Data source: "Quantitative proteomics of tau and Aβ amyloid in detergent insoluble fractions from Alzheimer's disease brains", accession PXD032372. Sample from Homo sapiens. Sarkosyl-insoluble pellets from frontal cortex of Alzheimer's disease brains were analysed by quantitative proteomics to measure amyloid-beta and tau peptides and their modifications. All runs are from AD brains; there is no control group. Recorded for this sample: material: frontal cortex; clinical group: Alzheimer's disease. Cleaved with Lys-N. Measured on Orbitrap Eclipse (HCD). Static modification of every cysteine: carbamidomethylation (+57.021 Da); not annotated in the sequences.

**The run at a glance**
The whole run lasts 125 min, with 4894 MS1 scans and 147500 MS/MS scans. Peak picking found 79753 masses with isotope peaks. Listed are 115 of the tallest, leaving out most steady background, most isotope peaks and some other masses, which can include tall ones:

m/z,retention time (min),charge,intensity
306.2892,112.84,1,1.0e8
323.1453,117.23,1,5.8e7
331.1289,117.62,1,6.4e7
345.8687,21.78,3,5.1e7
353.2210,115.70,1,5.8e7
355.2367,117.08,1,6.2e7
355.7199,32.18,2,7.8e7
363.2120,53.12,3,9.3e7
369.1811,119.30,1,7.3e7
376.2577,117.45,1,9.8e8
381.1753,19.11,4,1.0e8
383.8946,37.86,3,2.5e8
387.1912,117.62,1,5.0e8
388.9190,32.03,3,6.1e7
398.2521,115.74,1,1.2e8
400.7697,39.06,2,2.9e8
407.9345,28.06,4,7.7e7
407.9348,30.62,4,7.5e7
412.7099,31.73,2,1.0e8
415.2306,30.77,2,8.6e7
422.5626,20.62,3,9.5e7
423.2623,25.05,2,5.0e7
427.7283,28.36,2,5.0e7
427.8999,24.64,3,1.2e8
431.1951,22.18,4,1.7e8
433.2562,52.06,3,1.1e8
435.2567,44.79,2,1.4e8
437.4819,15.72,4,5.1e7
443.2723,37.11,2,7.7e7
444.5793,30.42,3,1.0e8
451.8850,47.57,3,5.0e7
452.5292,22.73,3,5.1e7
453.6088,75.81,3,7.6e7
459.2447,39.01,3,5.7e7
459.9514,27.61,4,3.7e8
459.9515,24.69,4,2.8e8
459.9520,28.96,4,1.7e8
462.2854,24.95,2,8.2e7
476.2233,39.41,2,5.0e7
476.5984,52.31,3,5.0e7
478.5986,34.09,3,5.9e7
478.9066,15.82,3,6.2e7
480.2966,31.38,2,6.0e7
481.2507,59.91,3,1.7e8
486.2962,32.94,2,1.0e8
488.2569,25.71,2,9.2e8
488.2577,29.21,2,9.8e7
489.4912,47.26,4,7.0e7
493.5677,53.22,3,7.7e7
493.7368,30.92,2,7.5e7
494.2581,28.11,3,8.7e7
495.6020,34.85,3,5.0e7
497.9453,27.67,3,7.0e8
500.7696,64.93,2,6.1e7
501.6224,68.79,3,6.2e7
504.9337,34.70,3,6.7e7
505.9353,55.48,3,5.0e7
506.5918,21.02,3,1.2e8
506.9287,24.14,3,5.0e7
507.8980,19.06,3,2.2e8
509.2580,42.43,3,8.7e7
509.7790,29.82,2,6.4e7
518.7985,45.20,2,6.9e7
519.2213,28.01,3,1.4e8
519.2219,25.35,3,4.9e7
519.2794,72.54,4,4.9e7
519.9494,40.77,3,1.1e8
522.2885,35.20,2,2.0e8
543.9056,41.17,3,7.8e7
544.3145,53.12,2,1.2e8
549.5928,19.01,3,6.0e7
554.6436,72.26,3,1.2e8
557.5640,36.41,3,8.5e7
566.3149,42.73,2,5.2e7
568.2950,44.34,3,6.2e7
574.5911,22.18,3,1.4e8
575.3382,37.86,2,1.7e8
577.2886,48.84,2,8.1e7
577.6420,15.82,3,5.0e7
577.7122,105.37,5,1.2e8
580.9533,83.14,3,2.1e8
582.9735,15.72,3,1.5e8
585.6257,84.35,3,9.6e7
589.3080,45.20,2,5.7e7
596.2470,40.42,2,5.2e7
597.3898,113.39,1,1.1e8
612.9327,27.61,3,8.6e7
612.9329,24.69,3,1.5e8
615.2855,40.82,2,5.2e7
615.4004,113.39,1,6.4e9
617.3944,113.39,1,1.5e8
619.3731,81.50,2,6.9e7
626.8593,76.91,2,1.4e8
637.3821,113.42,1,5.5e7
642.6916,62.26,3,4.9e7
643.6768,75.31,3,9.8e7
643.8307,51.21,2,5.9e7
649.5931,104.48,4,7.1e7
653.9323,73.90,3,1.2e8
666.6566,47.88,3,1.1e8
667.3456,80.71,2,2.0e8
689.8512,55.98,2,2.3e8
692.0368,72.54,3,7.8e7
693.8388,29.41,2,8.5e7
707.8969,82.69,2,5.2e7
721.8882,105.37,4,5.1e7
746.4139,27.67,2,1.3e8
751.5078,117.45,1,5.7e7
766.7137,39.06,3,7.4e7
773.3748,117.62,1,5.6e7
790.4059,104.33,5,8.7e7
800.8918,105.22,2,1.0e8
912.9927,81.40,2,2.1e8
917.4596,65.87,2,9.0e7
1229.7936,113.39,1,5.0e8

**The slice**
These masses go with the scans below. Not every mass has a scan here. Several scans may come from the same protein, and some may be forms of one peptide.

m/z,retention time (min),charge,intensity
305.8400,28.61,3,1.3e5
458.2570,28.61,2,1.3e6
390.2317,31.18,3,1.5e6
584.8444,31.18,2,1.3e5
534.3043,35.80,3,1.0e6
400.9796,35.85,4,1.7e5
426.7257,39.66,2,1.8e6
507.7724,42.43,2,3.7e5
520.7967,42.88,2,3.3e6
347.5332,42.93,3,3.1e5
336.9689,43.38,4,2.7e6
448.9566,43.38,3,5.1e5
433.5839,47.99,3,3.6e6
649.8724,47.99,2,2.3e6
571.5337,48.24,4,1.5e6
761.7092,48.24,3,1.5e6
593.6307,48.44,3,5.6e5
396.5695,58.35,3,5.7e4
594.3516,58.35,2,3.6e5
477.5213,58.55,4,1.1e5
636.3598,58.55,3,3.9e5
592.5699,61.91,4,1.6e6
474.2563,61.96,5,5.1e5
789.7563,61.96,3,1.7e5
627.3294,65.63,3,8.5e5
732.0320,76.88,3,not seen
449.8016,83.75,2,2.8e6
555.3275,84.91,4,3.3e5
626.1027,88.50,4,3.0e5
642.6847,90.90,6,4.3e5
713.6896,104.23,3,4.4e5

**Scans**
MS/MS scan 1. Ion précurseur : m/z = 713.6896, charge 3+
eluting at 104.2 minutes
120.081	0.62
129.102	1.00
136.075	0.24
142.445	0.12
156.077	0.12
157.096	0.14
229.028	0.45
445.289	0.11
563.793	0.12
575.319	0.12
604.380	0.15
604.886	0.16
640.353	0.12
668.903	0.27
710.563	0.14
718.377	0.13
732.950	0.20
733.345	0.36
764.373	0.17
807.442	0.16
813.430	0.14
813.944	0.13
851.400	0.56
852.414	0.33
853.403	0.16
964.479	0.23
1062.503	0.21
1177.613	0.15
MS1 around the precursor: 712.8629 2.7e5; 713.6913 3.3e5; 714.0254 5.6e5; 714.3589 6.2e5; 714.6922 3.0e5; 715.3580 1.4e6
Rank 1: KCVDMVISELISTVRQCT
Probability correct: 0.90
Alternatives: -
Source protein: Dynamin-1 (DNM1, Q05193)
Identified fragments:
mz,ion
733.35,b6
764.37,y6
851.40,y7
964.48,y8
1062.50,b9

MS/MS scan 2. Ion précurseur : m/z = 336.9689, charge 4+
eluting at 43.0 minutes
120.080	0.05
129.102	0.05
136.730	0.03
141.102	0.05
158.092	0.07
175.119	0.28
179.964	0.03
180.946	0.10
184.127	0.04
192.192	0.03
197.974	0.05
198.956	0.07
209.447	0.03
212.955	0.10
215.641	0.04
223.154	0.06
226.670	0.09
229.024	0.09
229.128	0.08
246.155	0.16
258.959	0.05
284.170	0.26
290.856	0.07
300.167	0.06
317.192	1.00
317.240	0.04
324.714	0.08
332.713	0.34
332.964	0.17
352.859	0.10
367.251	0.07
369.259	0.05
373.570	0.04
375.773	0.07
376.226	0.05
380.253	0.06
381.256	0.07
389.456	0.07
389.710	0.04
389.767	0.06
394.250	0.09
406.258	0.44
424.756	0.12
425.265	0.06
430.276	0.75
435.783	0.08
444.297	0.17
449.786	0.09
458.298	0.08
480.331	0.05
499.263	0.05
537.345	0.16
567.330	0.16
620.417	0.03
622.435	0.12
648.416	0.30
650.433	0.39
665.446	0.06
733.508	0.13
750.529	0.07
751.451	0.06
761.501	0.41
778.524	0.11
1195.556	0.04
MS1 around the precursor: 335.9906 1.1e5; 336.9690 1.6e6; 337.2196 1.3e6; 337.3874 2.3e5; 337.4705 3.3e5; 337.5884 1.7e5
Rank 1: KVRLPALHIAAR
Probability correct: 0.99
Alternatives: -
Source protein: Ankyrin-2 (ANK2, Q01484) (or a close relative)
Identified fragments:
mz,ion
158.09,y1-NH3
175.12,y1
184.13,b3-NH3²⁺
215.64,y4²⁺
229.13,y2-NH3
246.16,y2
284.17,y5²⁺
300.17,y3-NH3
317.19,y3
324.71,b6-NH3²⁺
332.71,p-NH3⁴⁺
332.96,p-NH3⁴⁺ M+1
369.26,int(VRL)
376.23,y7²⁺
381.26,b7-NH3²⁺
389.77,b7²⁺
406.26,y11³⁺
424.76,y8²⁺
430.28,y4
449.79,b8-NH3²⁺
458.30,b8²⁺
480.33,b4-NH3
567.33,y5
648.42,b6-NH3
665.45,b6
750.53,a7
751.45,y7
761.50,b7-NH3
778.52,b7

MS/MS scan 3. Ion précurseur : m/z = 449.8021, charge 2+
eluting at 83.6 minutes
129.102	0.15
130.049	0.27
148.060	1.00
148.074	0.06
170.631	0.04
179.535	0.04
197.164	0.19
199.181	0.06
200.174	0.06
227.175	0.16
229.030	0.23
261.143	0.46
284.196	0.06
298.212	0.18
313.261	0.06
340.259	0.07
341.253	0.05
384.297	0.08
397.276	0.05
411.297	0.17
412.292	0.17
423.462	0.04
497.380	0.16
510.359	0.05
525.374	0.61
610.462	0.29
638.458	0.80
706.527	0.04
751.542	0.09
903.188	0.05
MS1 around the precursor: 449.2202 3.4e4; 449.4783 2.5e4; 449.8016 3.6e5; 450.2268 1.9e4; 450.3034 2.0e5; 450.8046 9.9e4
Rank 1: KVALLLLE
Probability correct: 0.90
Alternatives: KIALVILE, probability 0.05
Different peptides fit this precursor.
Source protein: Ankyrin-2 (ANK2, Q01484) (or a close relative)
Identified fragments under the best match:
mz,ion
130.05,y1-H2O
148.06,y1
199.18,int(LL-CO)
200.17,a2
227.18,int(LL)
261.14,y2
284.20,int(VAL)
298.21,int(ALL)
340.26,int(LLL)
384.30,a4
397.28,int(VALL)
411.30,int(ALLL)
412.29,b4
497.38,a5
525.37,b5
610.46,a6
638.46,b6
751.54,b7

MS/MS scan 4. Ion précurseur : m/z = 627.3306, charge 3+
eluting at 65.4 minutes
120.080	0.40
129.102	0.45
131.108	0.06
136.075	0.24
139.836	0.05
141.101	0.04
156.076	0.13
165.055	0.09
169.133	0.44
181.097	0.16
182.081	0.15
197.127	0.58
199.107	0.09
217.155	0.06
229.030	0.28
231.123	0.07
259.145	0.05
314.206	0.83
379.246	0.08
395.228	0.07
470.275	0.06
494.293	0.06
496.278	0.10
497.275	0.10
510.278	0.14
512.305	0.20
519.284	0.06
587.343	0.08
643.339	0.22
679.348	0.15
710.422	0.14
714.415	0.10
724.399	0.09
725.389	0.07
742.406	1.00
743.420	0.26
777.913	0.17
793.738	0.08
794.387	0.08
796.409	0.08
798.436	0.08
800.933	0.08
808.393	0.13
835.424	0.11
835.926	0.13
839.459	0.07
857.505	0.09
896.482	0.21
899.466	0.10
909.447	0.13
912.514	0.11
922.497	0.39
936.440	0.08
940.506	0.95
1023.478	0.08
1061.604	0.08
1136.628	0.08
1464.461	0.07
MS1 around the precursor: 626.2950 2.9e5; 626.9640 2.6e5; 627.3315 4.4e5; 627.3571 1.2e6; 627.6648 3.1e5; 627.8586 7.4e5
Rank 1: KHIFALFNTEQRNVY
Probability correct: 0.90
Alternatives: -
Source protein: Dynamin-1 (DNM1, Q05193) (or a close relative)
Identified fragments:
mz,ion
120.08,immonium F
136.08,immonium Y
182.08,y1
379.25,b3
679.35,y5
710.42,b6
808.39,y6
857.51,b7
909.45,y7
1023.48,y8
Another precursor seems to contribute: KDLTGQVPTPVV/2 at m/z 627.36, with y2 217.16, y3 314.21, y5 512.31, b6 643.34, b7 742.41, b8 839.46, b9 940.51, b11 1136.63

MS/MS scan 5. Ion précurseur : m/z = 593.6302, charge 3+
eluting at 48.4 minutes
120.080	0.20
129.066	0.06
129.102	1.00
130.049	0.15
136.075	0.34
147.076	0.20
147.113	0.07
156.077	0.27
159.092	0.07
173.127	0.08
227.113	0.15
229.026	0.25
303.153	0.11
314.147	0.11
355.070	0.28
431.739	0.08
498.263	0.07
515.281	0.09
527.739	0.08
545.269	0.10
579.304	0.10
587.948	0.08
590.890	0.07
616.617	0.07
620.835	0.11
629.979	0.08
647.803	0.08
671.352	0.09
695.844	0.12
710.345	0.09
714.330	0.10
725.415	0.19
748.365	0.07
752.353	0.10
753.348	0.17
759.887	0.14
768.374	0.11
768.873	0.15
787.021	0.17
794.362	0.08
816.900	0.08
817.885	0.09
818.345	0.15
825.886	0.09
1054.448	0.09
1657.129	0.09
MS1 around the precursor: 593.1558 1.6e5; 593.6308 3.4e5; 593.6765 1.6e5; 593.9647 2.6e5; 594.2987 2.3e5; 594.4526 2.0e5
Rank 1: KN(deam)GLTPLHVAAHYDNQ
Probability correct: 0.90
Alternatives: -
Source protein: Ankyrin-2 (ANK2, Q01484)
Identified fragments:
mz,ion
129.07,y1-H2O
130.05,y1-NH3
136.08,immonium Y
147.08,y1
431.74,b8²⁺
498.26,b5-NH3
515.28,b5
527.74,y9²⁺
587.95,p-NH3³⁺
620.84,b12²⁺
725.42,b7
759.89,b14²⁺
768.37,y14²⁺
768.87,y14²⁺ M+1
816.90,b15²⁺
818.35,y7
825.89,y15²⁺
1054.45,y9

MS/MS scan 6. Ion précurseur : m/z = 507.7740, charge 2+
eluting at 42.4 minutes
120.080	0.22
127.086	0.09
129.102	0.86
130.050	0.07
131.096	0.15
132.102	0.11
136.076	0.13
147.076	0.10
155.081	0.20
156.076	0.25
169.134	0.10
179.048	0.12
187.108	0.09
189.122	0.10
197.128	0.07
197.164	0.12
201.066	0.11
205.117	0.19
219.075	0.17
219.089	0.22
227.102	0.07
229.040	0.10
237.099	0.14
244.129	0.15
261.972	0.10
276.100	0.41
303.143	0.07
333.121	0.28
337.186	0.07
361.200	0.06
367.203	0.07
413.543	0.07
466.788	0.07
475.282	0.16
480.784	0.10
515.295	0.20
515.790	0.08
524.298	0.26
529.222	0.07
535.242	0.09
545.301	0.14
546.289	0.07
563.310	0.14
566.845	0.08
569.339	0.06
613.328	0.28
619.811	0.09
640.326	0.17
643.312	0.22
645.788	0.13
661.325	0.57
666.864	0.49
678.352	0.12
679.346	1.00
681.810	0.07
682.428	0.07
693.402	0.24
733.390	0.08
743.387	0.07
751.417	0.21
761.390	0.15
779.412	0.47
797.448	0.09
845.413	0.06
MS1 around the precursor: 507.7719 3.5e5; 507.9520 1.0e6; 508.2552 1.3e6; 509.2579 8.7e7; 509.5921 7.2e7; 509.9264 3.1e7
Rank 1: KQQLAIGPC
Probability correct: 0.90
Alternatives: -
Source protein: Arf-GAP with GTPase, ANK repeat and PH domain-containing protein 3 (AGAP3, Q96P47)
Identified fragments:
mz,ion
179.05,y1
276.10,y2
333.12,y3
569.34,b5
682.43,b6

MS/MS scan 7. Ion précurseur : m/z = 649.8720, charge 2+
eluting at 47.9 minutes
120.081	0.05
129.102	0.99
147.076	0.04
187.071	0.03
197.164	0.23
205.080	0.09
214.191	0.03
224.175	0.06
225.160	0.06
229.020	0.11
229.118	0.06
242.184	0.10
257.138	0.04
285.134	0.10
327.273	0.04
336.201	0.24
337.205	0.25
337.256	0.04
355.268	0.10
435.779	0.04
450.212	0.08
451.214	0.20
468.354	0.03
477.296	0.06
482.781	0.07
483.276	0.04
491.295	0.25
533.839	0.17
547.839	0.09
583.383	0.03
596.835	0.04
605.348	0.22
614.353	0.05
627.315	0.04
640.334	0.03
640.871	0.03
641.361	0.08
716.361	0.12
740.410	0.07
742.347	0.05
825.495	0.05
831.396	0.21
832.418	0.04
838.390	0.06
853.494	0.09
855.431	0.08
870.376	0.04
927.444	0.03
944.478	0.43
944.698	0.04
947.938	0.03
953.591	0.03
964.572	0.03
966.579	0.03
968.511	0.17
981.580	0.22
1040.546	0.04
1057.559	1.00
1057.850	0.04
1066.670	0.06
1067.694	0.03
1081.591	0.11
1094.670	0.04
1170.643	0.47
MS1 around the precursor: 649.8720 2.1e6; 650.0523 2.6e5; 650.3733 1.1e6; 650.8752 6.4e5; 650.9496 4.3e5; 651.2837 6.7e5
Rank 1: KLLLDRGGQIDA
Probability correct: 0.99
Alternatives: -
Source protein: Ankyrin-2 (ANK2, Q01484)
Identified fragments:
mz,ion
187.07,y2-H2O
205.08,y2
214.19,a2
224.18,b2-H2O
225.16,b2-NH3
229.12,int(LD)
242.18,b2
327.27,a3
337.26,b3-H2O
355.27,b3
468.35,b4
482.78,b9-NH3²⁺
491.30,b9²⁺
547.84,b10²⁺
583.38,b5
596.84,b11-NH3²⁺
605.35,b11²⁺
640.87,p-H2O²⁺
641.36,p-NH3²⁺
716.36,y7
831.40,y8
927.44,y9-NH3
944.48,y9
953.59,a9
964.57,b9-NH3
981.58,b9
1040.55,y10-NH3
1057.56,y10
1066.67,a10
1094.67,b10
1170.64,y11

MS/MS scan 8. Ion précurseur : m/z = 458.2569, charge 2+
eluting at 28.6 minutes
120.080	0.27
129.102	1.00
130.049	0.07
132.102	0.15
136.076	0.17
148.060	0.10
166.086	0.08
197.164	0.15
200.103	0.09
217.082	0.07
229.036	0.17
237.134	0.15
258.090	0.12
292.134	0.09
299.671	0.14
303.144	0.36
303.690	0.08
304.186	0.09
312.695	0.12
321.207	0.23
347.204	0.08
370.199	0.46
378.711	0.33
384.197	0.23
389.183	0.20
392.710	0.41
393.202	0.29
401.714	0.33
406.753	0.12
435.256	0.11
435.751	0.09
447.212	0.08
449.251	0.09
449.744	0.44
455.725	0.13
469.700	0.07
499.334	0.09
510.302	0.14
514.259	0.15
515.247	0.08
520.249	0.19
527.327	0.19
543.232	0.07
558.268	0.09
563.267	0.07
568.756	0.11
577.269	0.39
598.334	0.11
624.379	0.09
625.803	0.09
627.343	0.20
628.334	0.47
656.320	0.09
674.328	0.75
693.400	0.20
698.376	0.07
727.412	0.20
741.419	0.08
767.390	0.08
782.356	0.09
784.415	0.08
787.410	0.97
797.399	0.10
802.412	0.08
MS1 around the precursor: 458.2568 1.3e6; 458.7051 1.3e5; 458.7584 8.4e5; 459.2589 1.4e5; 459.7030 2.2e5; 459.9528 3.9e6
Rank 1: KIREPCL
Probability correct: 0.98
Alternatives: -
Source protein: Dynamin-1 (DNM1, Q05193)
Identified fragments:
mz,ion
132.10,y1
292.13,y2
303.69,b5-H2O²⁺
304.19,b5-NH3²⁺
312.70,b5²⁺
384.20,b6-NH3²⁺
389.18,y3
392.71,b6²⁺
449.25,p-H2O²⁺
449.74,p-NH3²⁺
499.33,a4
510.30,b4-NH3
527.33,b4
543.23,int(REPC)
624.38,b5
656.32,y5-H2O
674.33,y5
767.39,b6-NH3
784.42,b6
787.41,y6

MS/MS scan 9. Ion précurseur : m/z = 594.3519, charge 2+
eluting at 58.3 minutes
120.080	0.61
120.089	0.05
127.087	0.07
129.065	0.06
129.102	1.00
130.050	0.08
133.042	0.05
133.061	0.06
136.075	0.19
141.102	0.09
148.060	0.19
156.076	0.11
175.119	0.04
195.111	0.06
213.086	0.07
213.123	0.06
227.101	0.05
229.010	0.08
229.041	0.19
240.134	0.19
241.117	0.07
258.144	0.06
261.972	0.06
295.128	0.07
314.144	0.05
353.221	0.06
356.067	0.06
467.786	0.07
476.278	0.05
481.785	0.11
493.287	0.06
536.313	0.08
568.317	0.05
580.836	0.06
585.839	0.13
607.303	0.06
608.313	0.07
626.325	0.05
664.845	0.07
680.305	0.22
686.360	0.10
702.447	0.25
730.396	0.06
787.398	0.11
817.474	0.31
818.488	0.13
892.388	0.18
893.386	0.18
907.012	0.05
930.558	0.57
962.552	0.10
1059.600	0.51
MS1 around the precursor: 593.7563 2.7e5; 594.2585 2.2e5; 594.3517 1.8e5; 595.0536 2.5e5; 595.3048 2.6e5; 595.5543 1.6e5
Rank 1: KEIDLLRTTV
Probability correct: 0.99
Alternatives: -
Source protein: Arf-GAP with GTPase, ANK repeat and PH domain-containing protein 3 (AGAP3, Q96P47) (or a close relative)
Identified fragments:
mz,ion
240.13,b2-H2O
241.12,b2-NH3
258.14,b2
476.28,y4
585.84,p-NH3²⁺
702.45,y6
817.47,y7
930.56,y8
1059.60,y9

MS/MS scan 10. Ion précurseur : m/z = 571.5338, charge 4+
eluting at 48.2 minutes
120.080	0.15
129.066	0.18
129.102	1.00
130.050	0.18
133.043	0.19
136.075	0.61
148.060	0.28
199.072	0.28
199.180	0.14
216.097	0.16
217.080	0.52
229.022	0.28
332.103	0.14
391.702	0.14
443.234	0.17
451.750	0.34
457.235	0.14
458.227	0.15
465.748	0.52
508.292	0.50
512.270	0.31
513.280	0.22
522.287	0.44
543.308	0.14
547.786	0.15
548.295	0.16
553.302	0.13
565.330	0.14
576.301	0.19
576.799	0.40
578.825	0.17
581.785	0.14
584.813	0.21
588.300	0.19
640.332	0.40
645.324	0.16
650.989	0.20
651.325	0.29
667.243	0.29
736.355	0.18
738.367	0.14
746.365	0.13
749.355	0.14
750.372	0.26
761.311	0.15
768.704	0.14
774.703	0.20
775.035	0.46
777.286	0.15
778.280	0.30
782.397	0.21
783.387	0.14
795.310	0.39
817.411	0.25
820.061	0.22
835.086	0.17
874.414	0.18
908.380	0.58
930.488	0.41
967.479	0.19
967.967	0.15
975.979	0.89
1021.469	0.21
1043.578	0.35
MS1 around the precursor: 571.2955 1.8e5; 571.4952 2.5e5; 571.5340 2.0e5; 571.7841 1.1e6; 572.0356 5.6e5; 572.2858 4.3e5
Rank 1: KDDTKSAALLLQNDHNADVQS
Probability correct: 0.90
Alternatives: -
Source protein: Ankyrin-2 (ANK2, Q01484)
Identified fragments:
mz,ion
216.10,y2-H2O
217.08,y2-NH3
457.24,b9-NH3²⁺
465.75,b9²⁺
513.28,b10-H2O²⁺
522.29,b10²⁺
578.83,b11²⁺
588.30,b5
650.99,b18³⁺
651.33,b18³⁺ M+1
746.37,b7
817.41,b8
930.49,b9
967.48,b18-NH3²⁺
975.98,b18²⁺
1043.58,b10

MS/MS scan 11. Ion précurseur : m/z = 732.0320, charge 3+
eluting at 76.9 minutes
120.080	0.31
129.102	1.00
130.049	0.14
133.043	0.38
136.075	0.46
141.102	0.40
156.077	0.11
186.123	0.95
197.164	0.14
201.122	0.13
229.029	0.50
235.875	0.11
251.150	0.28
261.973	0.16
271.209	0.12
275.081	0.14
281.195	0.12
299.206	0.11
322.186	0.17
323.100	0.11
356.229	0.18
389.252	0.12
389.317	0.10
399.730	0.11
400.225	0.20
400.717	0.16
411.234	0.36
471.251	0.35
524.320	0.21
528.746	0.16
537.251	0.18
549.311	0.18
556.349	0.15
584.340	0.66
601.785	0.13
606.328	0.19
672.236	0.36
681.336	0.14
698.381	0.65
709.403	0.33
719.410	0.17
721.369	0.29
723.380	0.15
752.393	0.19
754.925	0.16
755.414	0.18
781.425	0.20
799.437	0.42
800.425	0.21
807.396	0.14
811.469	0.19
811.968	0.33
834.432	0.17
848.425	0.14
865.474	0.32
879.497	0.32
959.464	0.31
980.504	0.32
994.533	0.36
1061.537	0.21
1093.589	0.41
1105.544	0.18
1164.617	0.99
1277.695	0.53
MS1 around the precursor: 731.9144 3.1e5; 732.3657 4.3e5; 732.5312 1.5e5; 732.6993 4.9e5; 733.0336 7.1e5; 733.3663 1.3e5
Rank 1: KGGIDINTCNQNGLNALHLAA
Probability correct: 0.90
Alternatives: -
Source protein: Ankyrin-2 (ANK2, Q01484)
Identified fragments:
mz,ion
133.04,immonium C(cam)
186.12,b2
322.19,int(ALH)
356.23,b4
400.23,b8²⁺
411.23,y4
471.25,b5
524.32,y5
528.75,b10-NH3²⁺
537.25,b10²⁺
556.35,a6
584.34,b6
698.38,b7
709.40,y7
781.43,b8-H2O
799.44,b8
879.50,y9
959.46,b9

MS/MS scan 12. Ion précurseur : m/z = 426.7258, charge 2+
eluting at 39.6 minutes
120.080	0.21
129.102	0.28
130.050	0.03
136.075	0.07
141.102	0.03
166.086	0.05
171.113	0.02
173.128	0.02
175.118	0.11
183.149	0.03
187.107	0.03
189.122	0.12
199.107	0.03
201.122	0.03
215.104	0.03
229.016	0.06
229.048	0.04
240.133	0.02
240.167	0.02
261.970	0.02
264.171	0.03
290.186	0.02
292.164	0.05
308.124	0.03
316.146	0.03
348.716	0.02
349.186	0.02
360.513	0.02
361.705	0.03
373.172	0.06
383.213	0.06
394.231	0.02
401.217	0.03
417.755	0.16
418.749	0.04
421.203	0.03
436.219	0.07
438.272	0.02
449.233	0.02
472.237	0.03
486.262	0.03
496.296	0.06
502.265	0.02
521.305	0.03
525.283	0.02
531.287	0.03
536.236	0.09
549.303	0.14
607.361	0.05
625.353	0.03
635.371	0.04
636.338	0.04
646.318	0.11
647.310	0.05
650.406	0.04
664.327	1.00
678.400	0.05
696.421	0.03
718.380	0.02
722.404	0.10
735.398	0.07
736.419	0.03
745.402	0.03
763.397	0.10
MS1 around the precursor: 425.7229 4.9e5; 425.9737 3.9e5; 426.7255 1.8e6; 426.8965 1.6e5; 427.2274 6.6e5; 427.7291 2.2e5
Rank 1: KYGSLDVA
Probability correct: 0.99
Alternatives: -
Source protein: Ankyrin-2 (ANK2, Q01484)
Identified fragments:
mz,ion
136.08,immonium Y
171.11,y2-H2O
173.13,int(SL-CO)
187.11,int(DV-CO)
189.12,y2
201.12,int(SL)
215.10,int(DV)
264.17,a2
292.16,b2
308.12,int(YGS)
349.19,b3
373.17,int(GSLD)
436.22,b4
521.31,a5
531.29,b5-H2O
549.30,b5
636.34,a6
646.32,b6-H2O
664.33,b6
735.40,a7
763.40,b7

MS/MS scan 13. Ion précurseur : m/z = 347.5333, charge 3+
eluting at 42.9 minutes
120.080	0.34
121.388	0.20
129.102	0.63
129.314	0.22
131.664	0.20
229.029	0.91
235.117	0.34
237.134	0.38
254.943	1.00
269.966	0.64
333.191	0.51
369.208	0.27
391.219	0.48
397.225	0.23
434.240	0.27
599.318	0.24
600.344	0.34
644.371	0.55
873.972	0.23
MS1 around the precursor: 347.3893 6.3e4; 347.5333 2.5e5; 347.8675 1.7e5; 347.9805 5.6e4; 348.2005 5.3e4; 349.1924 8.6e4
Rank 1: KGFTPLHVAA
Probability correct: 0.90
Alternatives: -
Source protein: Ankyrin-2 (ANK2, Q01484) (or a close relative)
Identified fragments:
mz,ion
120.08,immonium F
333.19,b3
391.22,b7²⁺
397.23,y4
434.24,b4
644.37,b6

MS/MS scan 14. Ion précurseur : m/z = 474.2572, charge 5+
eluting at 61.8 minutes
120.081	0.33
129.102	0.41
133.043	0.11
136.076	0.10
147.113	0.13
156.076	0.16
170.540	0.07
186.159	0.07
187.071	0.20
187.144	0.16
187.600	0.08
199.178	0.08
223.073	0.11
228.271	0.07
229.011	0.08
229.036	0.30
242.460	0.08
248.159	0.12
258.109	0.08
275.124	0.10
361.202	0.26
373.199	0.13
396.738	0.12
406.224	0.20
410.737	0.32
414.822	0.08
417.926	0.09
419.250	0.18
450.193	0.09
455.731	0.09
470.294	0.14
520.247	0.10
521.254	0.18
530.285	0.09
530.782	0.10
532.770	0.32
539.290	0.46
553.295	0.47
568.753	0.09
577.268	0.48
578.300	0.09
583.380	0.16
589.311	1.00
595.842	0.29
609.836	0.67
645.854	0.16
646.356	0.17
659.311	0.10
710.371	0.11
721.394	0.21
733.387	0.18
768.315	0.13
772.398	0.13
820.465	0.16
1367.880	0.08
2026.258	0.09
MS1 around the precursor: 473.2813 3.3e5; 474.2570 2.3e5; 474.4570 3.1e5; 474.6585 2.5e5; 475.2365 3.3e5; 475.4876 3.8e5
Rank 1: KEGHVGLVQELLGRGSSVDSATK
Probability correct: 0.90
Alternatives: -
Source protein: Ankyrin-2 (ANK2, Q01484)
Identified fragments:
mz,ion
129.10,y1-H2O
147.11,y1
248.16,y2
361.20,b7²⁺
406.22,y4
410.74,b8²⁺
521.25,y5
530.29,b10-H2O²⁺
530.78,b10-H2O²⁺ M+1
532.77,y11²⁺
539.29,b10²⁺
589.31,y12²⁺
645.85,y13²⁺
646.36,y13²⁺ M+1
710.37,y14²⁺
721.39,b7
820.47,b8

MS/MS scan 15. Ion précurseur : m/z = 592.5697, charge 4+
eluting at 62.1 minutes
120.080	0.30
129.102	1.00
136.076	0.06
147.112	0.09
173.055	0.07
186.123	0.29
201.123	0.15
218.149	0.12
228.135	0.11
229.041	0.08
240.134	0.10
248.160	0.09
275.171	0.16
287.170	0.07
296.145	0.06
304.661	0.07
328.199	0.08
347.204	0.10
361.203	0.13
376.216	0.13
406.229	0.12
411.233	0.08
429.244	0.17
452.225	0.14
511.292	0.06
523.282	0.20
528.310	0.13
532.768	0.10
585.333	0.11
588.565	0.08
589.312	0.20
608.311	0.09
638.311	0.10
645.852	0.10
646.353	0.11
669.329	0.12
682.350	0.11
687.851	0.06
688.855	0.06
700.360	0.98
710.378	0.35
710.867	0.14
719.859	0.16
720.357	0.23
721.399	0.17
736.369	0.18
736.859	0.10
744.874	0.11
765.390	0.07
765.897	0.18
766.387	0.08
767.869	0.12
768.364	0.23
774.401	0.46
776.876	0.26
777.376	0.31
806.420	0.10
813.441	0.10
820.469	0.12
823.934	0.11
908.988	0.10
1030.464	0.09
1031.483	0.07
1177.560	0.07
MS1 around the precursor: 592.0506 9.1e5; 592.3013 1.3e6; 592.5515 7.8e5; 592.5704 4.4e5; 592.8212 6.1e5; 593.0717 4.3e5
The same neutral mass as scan 14, at another charge and at about the same time. The peaks in common include that scan's b8, y1, y2, y4, y11²⁺, y12²⁺, y13²⁺ and y14²⁺.
Rank 1: KEGHVGLVQELLGRGSSVDSATK
Probability correct: 0.99
Alternatives: -
Source protein: Ankyrin-2 (ANK2, Q01484)
Identified fragments:
mz,ion
129.10,y1-H2O
147.11,y1
240.13,b2-H2O
248.16,y2
287.17,a3
296.15,b6-NH3²⁺
304.66,b6²⁺
361.20,b7²⁺
406.23,y4
452.23,b4
532.77,y11²⁺
589.31,y12²⁺
608.31,b6
645.85,y13²⁺
646.35,y13²⁺ M+1
710.38,y14²⁺
721.40,b7
765.39,y15-H2O²⁺
765.90,y15-NH3²⁺
774.40,y15²⁺
820.47,b8
823.93,y16²⁺
908.99,y18²⁺

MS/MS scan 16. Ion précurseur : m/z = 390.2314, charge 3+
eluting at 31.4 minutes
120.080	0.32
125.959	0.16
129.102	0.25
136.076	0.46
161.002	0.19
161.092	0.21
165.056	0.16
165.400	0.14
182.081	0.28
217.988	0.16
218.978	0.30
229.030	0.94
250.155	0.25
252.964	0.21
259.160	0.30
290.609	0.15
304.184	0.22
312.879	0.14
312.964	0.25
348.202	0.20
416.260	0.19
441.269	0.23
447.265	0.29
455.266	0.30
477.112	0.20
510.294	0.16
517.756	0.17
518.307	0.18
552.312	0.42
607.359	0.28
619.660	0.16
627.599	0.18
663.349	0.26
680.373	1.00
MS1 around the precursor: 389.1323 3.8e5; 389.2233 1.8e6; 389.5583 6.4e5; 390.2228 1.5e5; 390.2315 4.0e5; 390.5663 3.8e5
Rank 1: KKGFTPLHVAA
Probability correct: 0.99
Alternatives: -
Source protein: Ankyrin-2 (ANK2, Q01484) (or a close relative)
Identified fragments:
mz,ion
120.08,immonium F
129.10,b2²⁺
161.09,y2
304.18,y6²⁺
455.27,b8²⁺
510.29,y5
607.36,y6

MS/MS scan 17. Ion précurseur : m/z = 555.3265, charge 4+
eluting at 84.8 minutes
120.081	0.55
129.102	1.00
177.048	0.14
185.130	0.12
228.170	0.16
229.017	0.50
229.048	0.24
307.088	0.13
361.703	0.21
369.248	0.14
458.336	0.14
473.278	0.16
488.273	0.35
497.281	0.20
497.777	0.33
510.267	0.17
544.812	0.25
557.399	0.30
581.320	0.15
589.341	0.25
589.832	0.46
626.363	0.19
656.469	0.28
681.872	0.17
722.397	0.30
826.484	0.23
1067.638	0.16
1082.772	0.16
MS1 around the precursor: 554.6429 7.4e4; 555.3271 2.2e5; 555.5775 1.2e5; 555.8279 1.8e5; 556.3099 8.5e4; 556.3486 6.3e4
Rank 1: KGNTALHIASLAGQAEVVKVLV
Probability correct: 0.90
Alternatives: -
Source protein: Ankyrin-2 (ANK2, Q01484) (or a close relative)
Identified fragments:
mz,ion
361.70,b7²⁺
458.34,y4
488.27,b10-H2O²⁺
497.28,b10²⁺
544.81,b11-H2O²⁺
557.40,y5
589.34,b12²⁺
656.47,y6
722.40,b7

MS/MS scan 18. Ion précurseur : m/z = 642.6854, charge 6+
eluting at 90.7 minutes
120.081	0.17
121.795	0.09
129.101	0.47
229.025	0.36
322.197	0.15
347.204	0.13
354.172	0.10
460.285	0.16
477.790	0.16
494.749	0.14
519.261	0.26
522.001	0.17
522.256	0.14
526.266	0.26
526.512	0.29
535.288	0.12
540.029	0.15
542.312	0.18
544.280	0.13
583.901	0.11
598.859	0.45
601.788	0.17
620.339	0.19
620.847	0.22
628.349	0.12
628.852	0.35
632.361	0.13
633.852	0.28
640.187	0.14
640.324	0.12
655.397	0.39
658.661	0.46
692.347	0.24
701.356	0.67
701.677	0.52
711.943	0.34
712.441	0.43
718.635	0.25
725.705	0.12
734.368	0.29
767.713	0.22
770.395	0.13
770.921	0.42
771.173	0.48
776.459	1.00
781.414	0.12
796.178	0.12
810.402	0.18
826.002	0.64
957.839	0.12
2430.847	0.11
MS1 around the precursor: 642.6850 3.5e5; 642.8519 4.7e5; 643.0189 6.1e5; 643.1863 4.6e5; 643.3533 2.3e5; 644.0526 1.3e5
Rank 1: KTRDGLTPLHCAARSGHDQVVELLLERGAPLLART
Probability correct: 0.90
Alternatives: -
Source protein: Ankyrin-2 (ANK2, Q01484)
Identified fragments:
mz,ion
347.20,y3
460.29,y4
477.79,y9²⁺
542.31,y10²⁺
598.86,y11²⁺
640.32,b11²⁺
655.40,y12²⁺
658.66,b18³⁺
701.36,b19³⁺
711.94,y13²⁺
712.44,y13²⁺ M+1
734.37,b20³⁺
776.46,y14²⁺
810.40,b22³⁺
826.00,y15²⁺

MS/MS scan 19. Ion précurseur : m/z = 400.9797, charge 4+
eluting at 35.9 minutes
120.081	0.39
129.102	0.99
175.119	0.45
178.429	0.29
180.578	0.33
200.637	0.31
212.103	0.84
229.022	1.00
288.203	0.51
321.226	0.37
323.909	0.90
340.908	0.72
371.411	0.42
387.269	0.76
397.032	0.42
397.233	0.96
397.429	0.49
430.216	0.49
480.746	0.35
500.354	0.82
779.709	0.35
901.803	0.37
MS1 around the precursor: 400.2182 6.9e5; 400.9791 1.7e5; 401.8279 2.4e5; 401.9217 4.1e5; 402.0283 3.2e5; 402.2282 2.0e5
Rank 1: KKTSGNQDEILVIR
Probability correct: 0.90
Alternatives: -
Source protein: Dynamin-1 (DNM1, Q05193)
Identified fragments:
mz,ion
129.10,b2²⁺
175.12,y1
288.20,y2
387.27,y3
430.22,b8²⁺
500.35,y4

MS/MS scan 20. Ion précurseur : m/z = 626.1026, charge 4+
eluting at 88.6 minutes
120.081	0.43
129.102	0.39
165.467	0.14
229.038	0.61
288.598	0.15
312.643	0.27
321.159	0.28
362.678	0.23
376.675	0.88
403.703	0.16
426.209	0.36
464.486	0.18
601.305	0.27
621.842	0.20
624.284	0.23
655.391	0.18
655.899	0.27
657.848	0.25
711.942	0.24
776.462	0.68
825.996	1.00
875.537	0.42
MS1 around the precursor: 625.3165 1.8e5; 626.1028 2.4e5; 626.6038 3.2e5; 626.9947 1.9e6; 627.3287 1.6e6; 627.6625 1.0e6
Against scan 18, this peptide measures about 1349.69 Da lighter. The peaks in common include scan 18's y13²⁺, y14²⁺ and y15²⁺.
Rank 1: ARSGHDQVVELLLERGAPLLART
Probability correct: 0.90
Alternatives: -
Source protein: Ankyrin-2 (ANK2, Q01484)
Identified fragments:
mz,ion
312.64,b6²⁺
376.68,b7²⁺
426.21,b8²⁺
621.84,p-NH3⁴⁺
624.28,b6
711.94,y13²⁺
776.46,y14²⁺
826.00,y15²⁺
875.54,y16²⁺

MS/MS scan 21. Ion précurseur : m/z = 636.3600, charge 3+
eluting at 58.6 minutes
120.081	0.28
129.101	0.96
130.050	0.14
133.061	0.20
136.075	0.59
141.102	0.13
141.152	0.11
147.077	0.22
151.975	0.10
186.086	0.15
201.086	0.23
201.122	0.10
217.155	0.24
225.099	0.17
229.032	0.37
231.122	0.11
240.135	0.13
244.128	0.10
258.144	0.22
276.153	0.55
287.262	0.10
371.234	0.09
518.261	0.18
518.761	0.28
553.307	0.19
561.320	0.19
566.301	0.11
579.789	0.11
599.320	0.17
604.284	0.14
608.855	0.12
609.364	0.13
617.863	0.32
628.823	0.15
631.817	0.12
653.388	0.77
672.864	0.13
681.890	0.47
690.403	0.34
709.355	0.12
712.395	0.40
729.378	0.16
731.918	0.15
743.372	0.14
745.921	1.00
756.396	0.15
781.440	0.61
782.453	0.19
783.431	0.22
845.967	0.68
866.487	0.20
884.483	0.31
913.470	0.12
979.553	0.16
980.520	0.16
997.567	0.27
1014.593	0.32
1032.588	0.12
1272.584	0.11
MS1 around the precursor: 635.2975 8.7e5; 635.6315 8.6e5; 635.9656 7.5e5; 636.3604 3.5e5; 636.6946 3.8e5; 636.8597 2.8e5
Rank 1: KKGNTALHIASLAGQAEVV
Probability correct: 0.90
Alternatives: -
Source protein: Ankyrin-2 (ANK2, Q01484) (or a close relative)
Identified fragments:
mz,ion
129.10,b2²⁺
217.16,y2
561.32,b11²⁺
608.86,b12-H2O²⁺
609.36,b12-NH3²⁺
617.86,b12²⁺
653.39,b13²⁺
681.89,b14²⁺
745.92,b15²⁺
781.44,b16²⁺
845.97,b17²⁺

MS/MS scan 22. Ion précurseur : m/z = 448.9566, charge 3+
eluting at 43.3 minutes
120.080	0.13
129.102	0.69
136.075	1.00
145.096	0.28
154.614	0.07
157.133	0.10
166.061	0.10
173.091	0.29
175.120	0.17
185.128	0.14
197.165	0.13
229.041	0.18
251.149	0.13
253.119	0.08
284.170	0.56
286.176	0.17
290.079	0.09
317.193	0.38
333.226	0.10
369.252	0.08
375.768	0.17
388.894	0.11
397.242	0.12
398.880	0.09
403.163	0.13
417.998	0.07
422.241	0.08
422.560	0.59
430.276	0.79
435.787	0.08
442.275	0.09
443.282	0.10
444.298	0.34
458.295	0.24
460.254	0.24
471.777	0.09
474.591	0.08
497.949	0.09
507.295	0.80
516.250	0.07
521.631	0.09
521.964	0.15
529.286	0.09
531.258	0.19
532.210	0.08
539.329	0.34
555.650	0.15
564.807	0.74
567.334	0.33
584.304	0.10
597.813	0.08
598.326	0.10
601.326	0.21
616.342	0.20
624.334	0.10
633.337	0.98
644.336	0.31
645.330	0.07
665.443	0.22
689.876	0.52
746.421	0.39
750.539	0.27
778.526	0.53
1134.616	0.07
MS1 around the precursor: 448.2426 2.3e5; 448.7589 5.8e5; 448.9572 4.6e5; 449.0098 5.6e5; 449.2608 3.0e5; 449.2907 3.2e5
Same neutral mass as scan 2, at another charge and at about the same time. Shared peaks include scan 2's b6, b7, b8²⁺, y1, y3, y4, y5 and y5²⁺.
Rank 1: KVRLPALHIAAR
Probability correct: 0.90
Alternatives: -
Source protein: Ankyrin-2 (ANK2, Q01484) (or a close relative)
Identified fragments:
mz,ion
175.12,y1
284.17,y5²⁺
317.19,y3
333.23,b6²⁺
430.28,y4
443.28,p-NH3³⁺
458.30,b8²⁺
567.33,y5
665.44,b6
778.53,b7

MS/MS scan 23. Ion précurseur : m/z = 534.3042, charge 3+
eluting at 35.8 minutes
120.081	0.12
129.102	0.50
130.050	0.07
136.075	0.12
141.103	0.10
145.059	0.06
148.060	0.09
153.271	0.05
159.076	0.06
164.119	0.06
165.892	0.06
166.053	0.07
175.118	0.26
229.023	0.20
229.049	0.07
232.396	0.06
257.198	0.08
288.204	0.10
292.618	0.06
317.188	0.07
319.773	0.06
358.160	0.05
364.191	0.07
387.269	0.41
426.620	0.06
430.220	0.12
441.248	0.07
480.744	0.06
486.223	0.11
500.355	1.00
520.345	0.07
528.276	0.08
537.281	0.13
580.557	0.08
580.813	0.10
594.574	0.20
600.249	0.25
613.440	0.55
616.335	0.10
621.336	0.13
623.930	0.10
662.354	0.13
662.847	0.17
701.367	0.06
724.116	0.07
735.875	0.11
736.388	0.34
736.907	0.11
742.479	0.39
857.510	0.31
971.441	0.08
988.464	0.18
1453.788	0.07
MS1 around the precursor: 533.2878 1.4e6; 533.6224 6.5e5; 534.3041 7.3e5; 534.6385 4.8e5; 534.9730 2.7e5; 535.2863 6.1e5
The same neutral mass as scan 19, at another charge and at about the same time. The peaks in common include that scan's b2²⁺, b8²⁺, y1, y2, y3 and y4.
Rank 1: KKTSGNQDEILVIR
Probability correct: 0.99
Alternatives: -
Source protein: Dynamin-1 (DNM1, Q05193)
Identified fragments:
mz,ion
129.10,b2²⁺
145.06,int(SG)
175.12,y1
257.20,b2
288.20,y2
358.16,int(DEI)
364.19,b7-NH3²⁺
387.27,y3
430.22,b8²⁺
486.22,b9-NH3²⁺
500.36,y4
613.44,y5
616.34,b6
736.91,y13²⁺
742.48,y6
857.51,y7
971.44,b9-NH3
988.46,b9

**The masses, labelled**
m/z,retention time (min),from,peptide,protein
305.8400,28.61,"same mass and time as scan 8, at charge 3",KIREPCL,DNM1
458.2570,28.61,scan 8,KIREPCL,DNM1
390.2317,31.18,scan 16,KKGFTPLHVAA,ANK2 (or a close relative)
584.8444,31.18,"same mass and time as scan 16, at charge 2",KKGFTPLHVAA,ANK2 (or a close relative)
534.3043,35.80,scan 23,KKTSGNQDEILVIR,DNM1
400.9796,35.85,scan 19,KKTSGNQDEILVIR,DNM1
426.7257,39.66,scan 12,KYGSLDVA,ANK2
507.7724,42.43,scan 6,KQQLAIGPC,AGAP3
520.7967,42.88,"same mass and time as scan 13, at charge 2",KGFTPLHVAA,ANK2 (or a close relative)
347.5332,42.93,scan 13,KGFTPLHVAA,ANK2 (or a close relative)
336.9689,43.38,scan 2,KVRLPALHIAAR,ANK2 (or a close relative)
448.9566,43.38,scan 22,KVRLPALHIAAR,ANK2 (or a close relative)
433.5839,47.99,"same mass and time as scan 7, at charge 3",KLLLDRGGQIDA,ANK2
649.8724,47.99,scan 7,KLLLDRGGQIDA,ANK2
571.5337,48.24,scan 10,KDDTKSAALLLQNDHNADVQS,ANK2
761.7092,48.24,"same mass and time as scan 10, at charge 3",KDDTKSAALLLQNDHNADVQS,ANK2
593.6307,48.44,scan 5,KN(deam)GLTPLHVAAHYDNQ,ANK2
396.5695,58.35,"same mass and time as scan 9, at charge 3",KEIDLLRTTV,AGAP3 (or a close relative)
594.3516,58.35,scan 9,KEIDLLRTTV,AGAP3 (or a close relative)
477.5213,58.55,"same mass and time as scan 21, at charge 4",KKGNTALHIASLAGQAEVV,ANK2 (or a close relative)
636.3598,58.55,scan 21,KKGNTALHIASLAGQAEVV,ANK2 (or a close relative)
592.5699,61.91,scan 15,KEGHVGLVQELLGRGSSVDSATK,ANK2
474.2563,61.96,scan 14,KEGHVGLVQELLGRGSSVDSATK,ANK2
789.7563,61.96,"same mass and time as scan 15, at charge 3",KEGHVGLVQELLGRGSSVDSATK,ANK2
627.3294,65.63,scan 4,KHIFALFNTEQRNVY,DNM1 (or a close relative)
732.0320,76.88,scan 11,KGGIDINTCNQNGLNALHLAA,ANK2
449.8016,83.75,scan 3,KVALLLLE,ANK2 (or a close relative)
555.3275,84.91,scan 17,KGNTALHIASLAGQAEVVKVLV,ANK2 (or a close relative)
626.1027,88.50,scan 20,ARSGHDQVVELLLERGAPLLART,ANK2
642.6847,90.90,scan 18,KTRDGLTPLHCAARSGHDQVVELLLERGAPLLART,ANK2
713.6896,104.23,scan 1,KCVDMVISELISTVRQCT,DNM1

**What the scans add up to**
- Scans 1, 4, 8, 19 and 23: 4 peptides of Dynamin-1 (DNM1, Q05193). These scans cover residues 419-443, 509-522 and 583-597 of its 864 residues. 1 of the peptides could also come from a close relative.
- Scans 2, 3, 5, 7, 10, 11, 12, 13, 14, 15, 16, 17, 18, 20, 21 and 22: 14 peptides of Ankyrin-2 (ANK2, Q01484). These scans cover residues 52-117, 190-222, 283-329, 561-579 and 594-617 of its 3957 residues. 6 of the peptides could also come from a close relative.
- Scans 6 and 9: 2 peptides of Arf-GAP with GTPase, ANK repeat and PH domain-containing protein 3 (AGAP3, Q96P47). These scans cover residues 255-263 and 415-424 of its 875 residues. 1 of the peptides could also come from a close relative.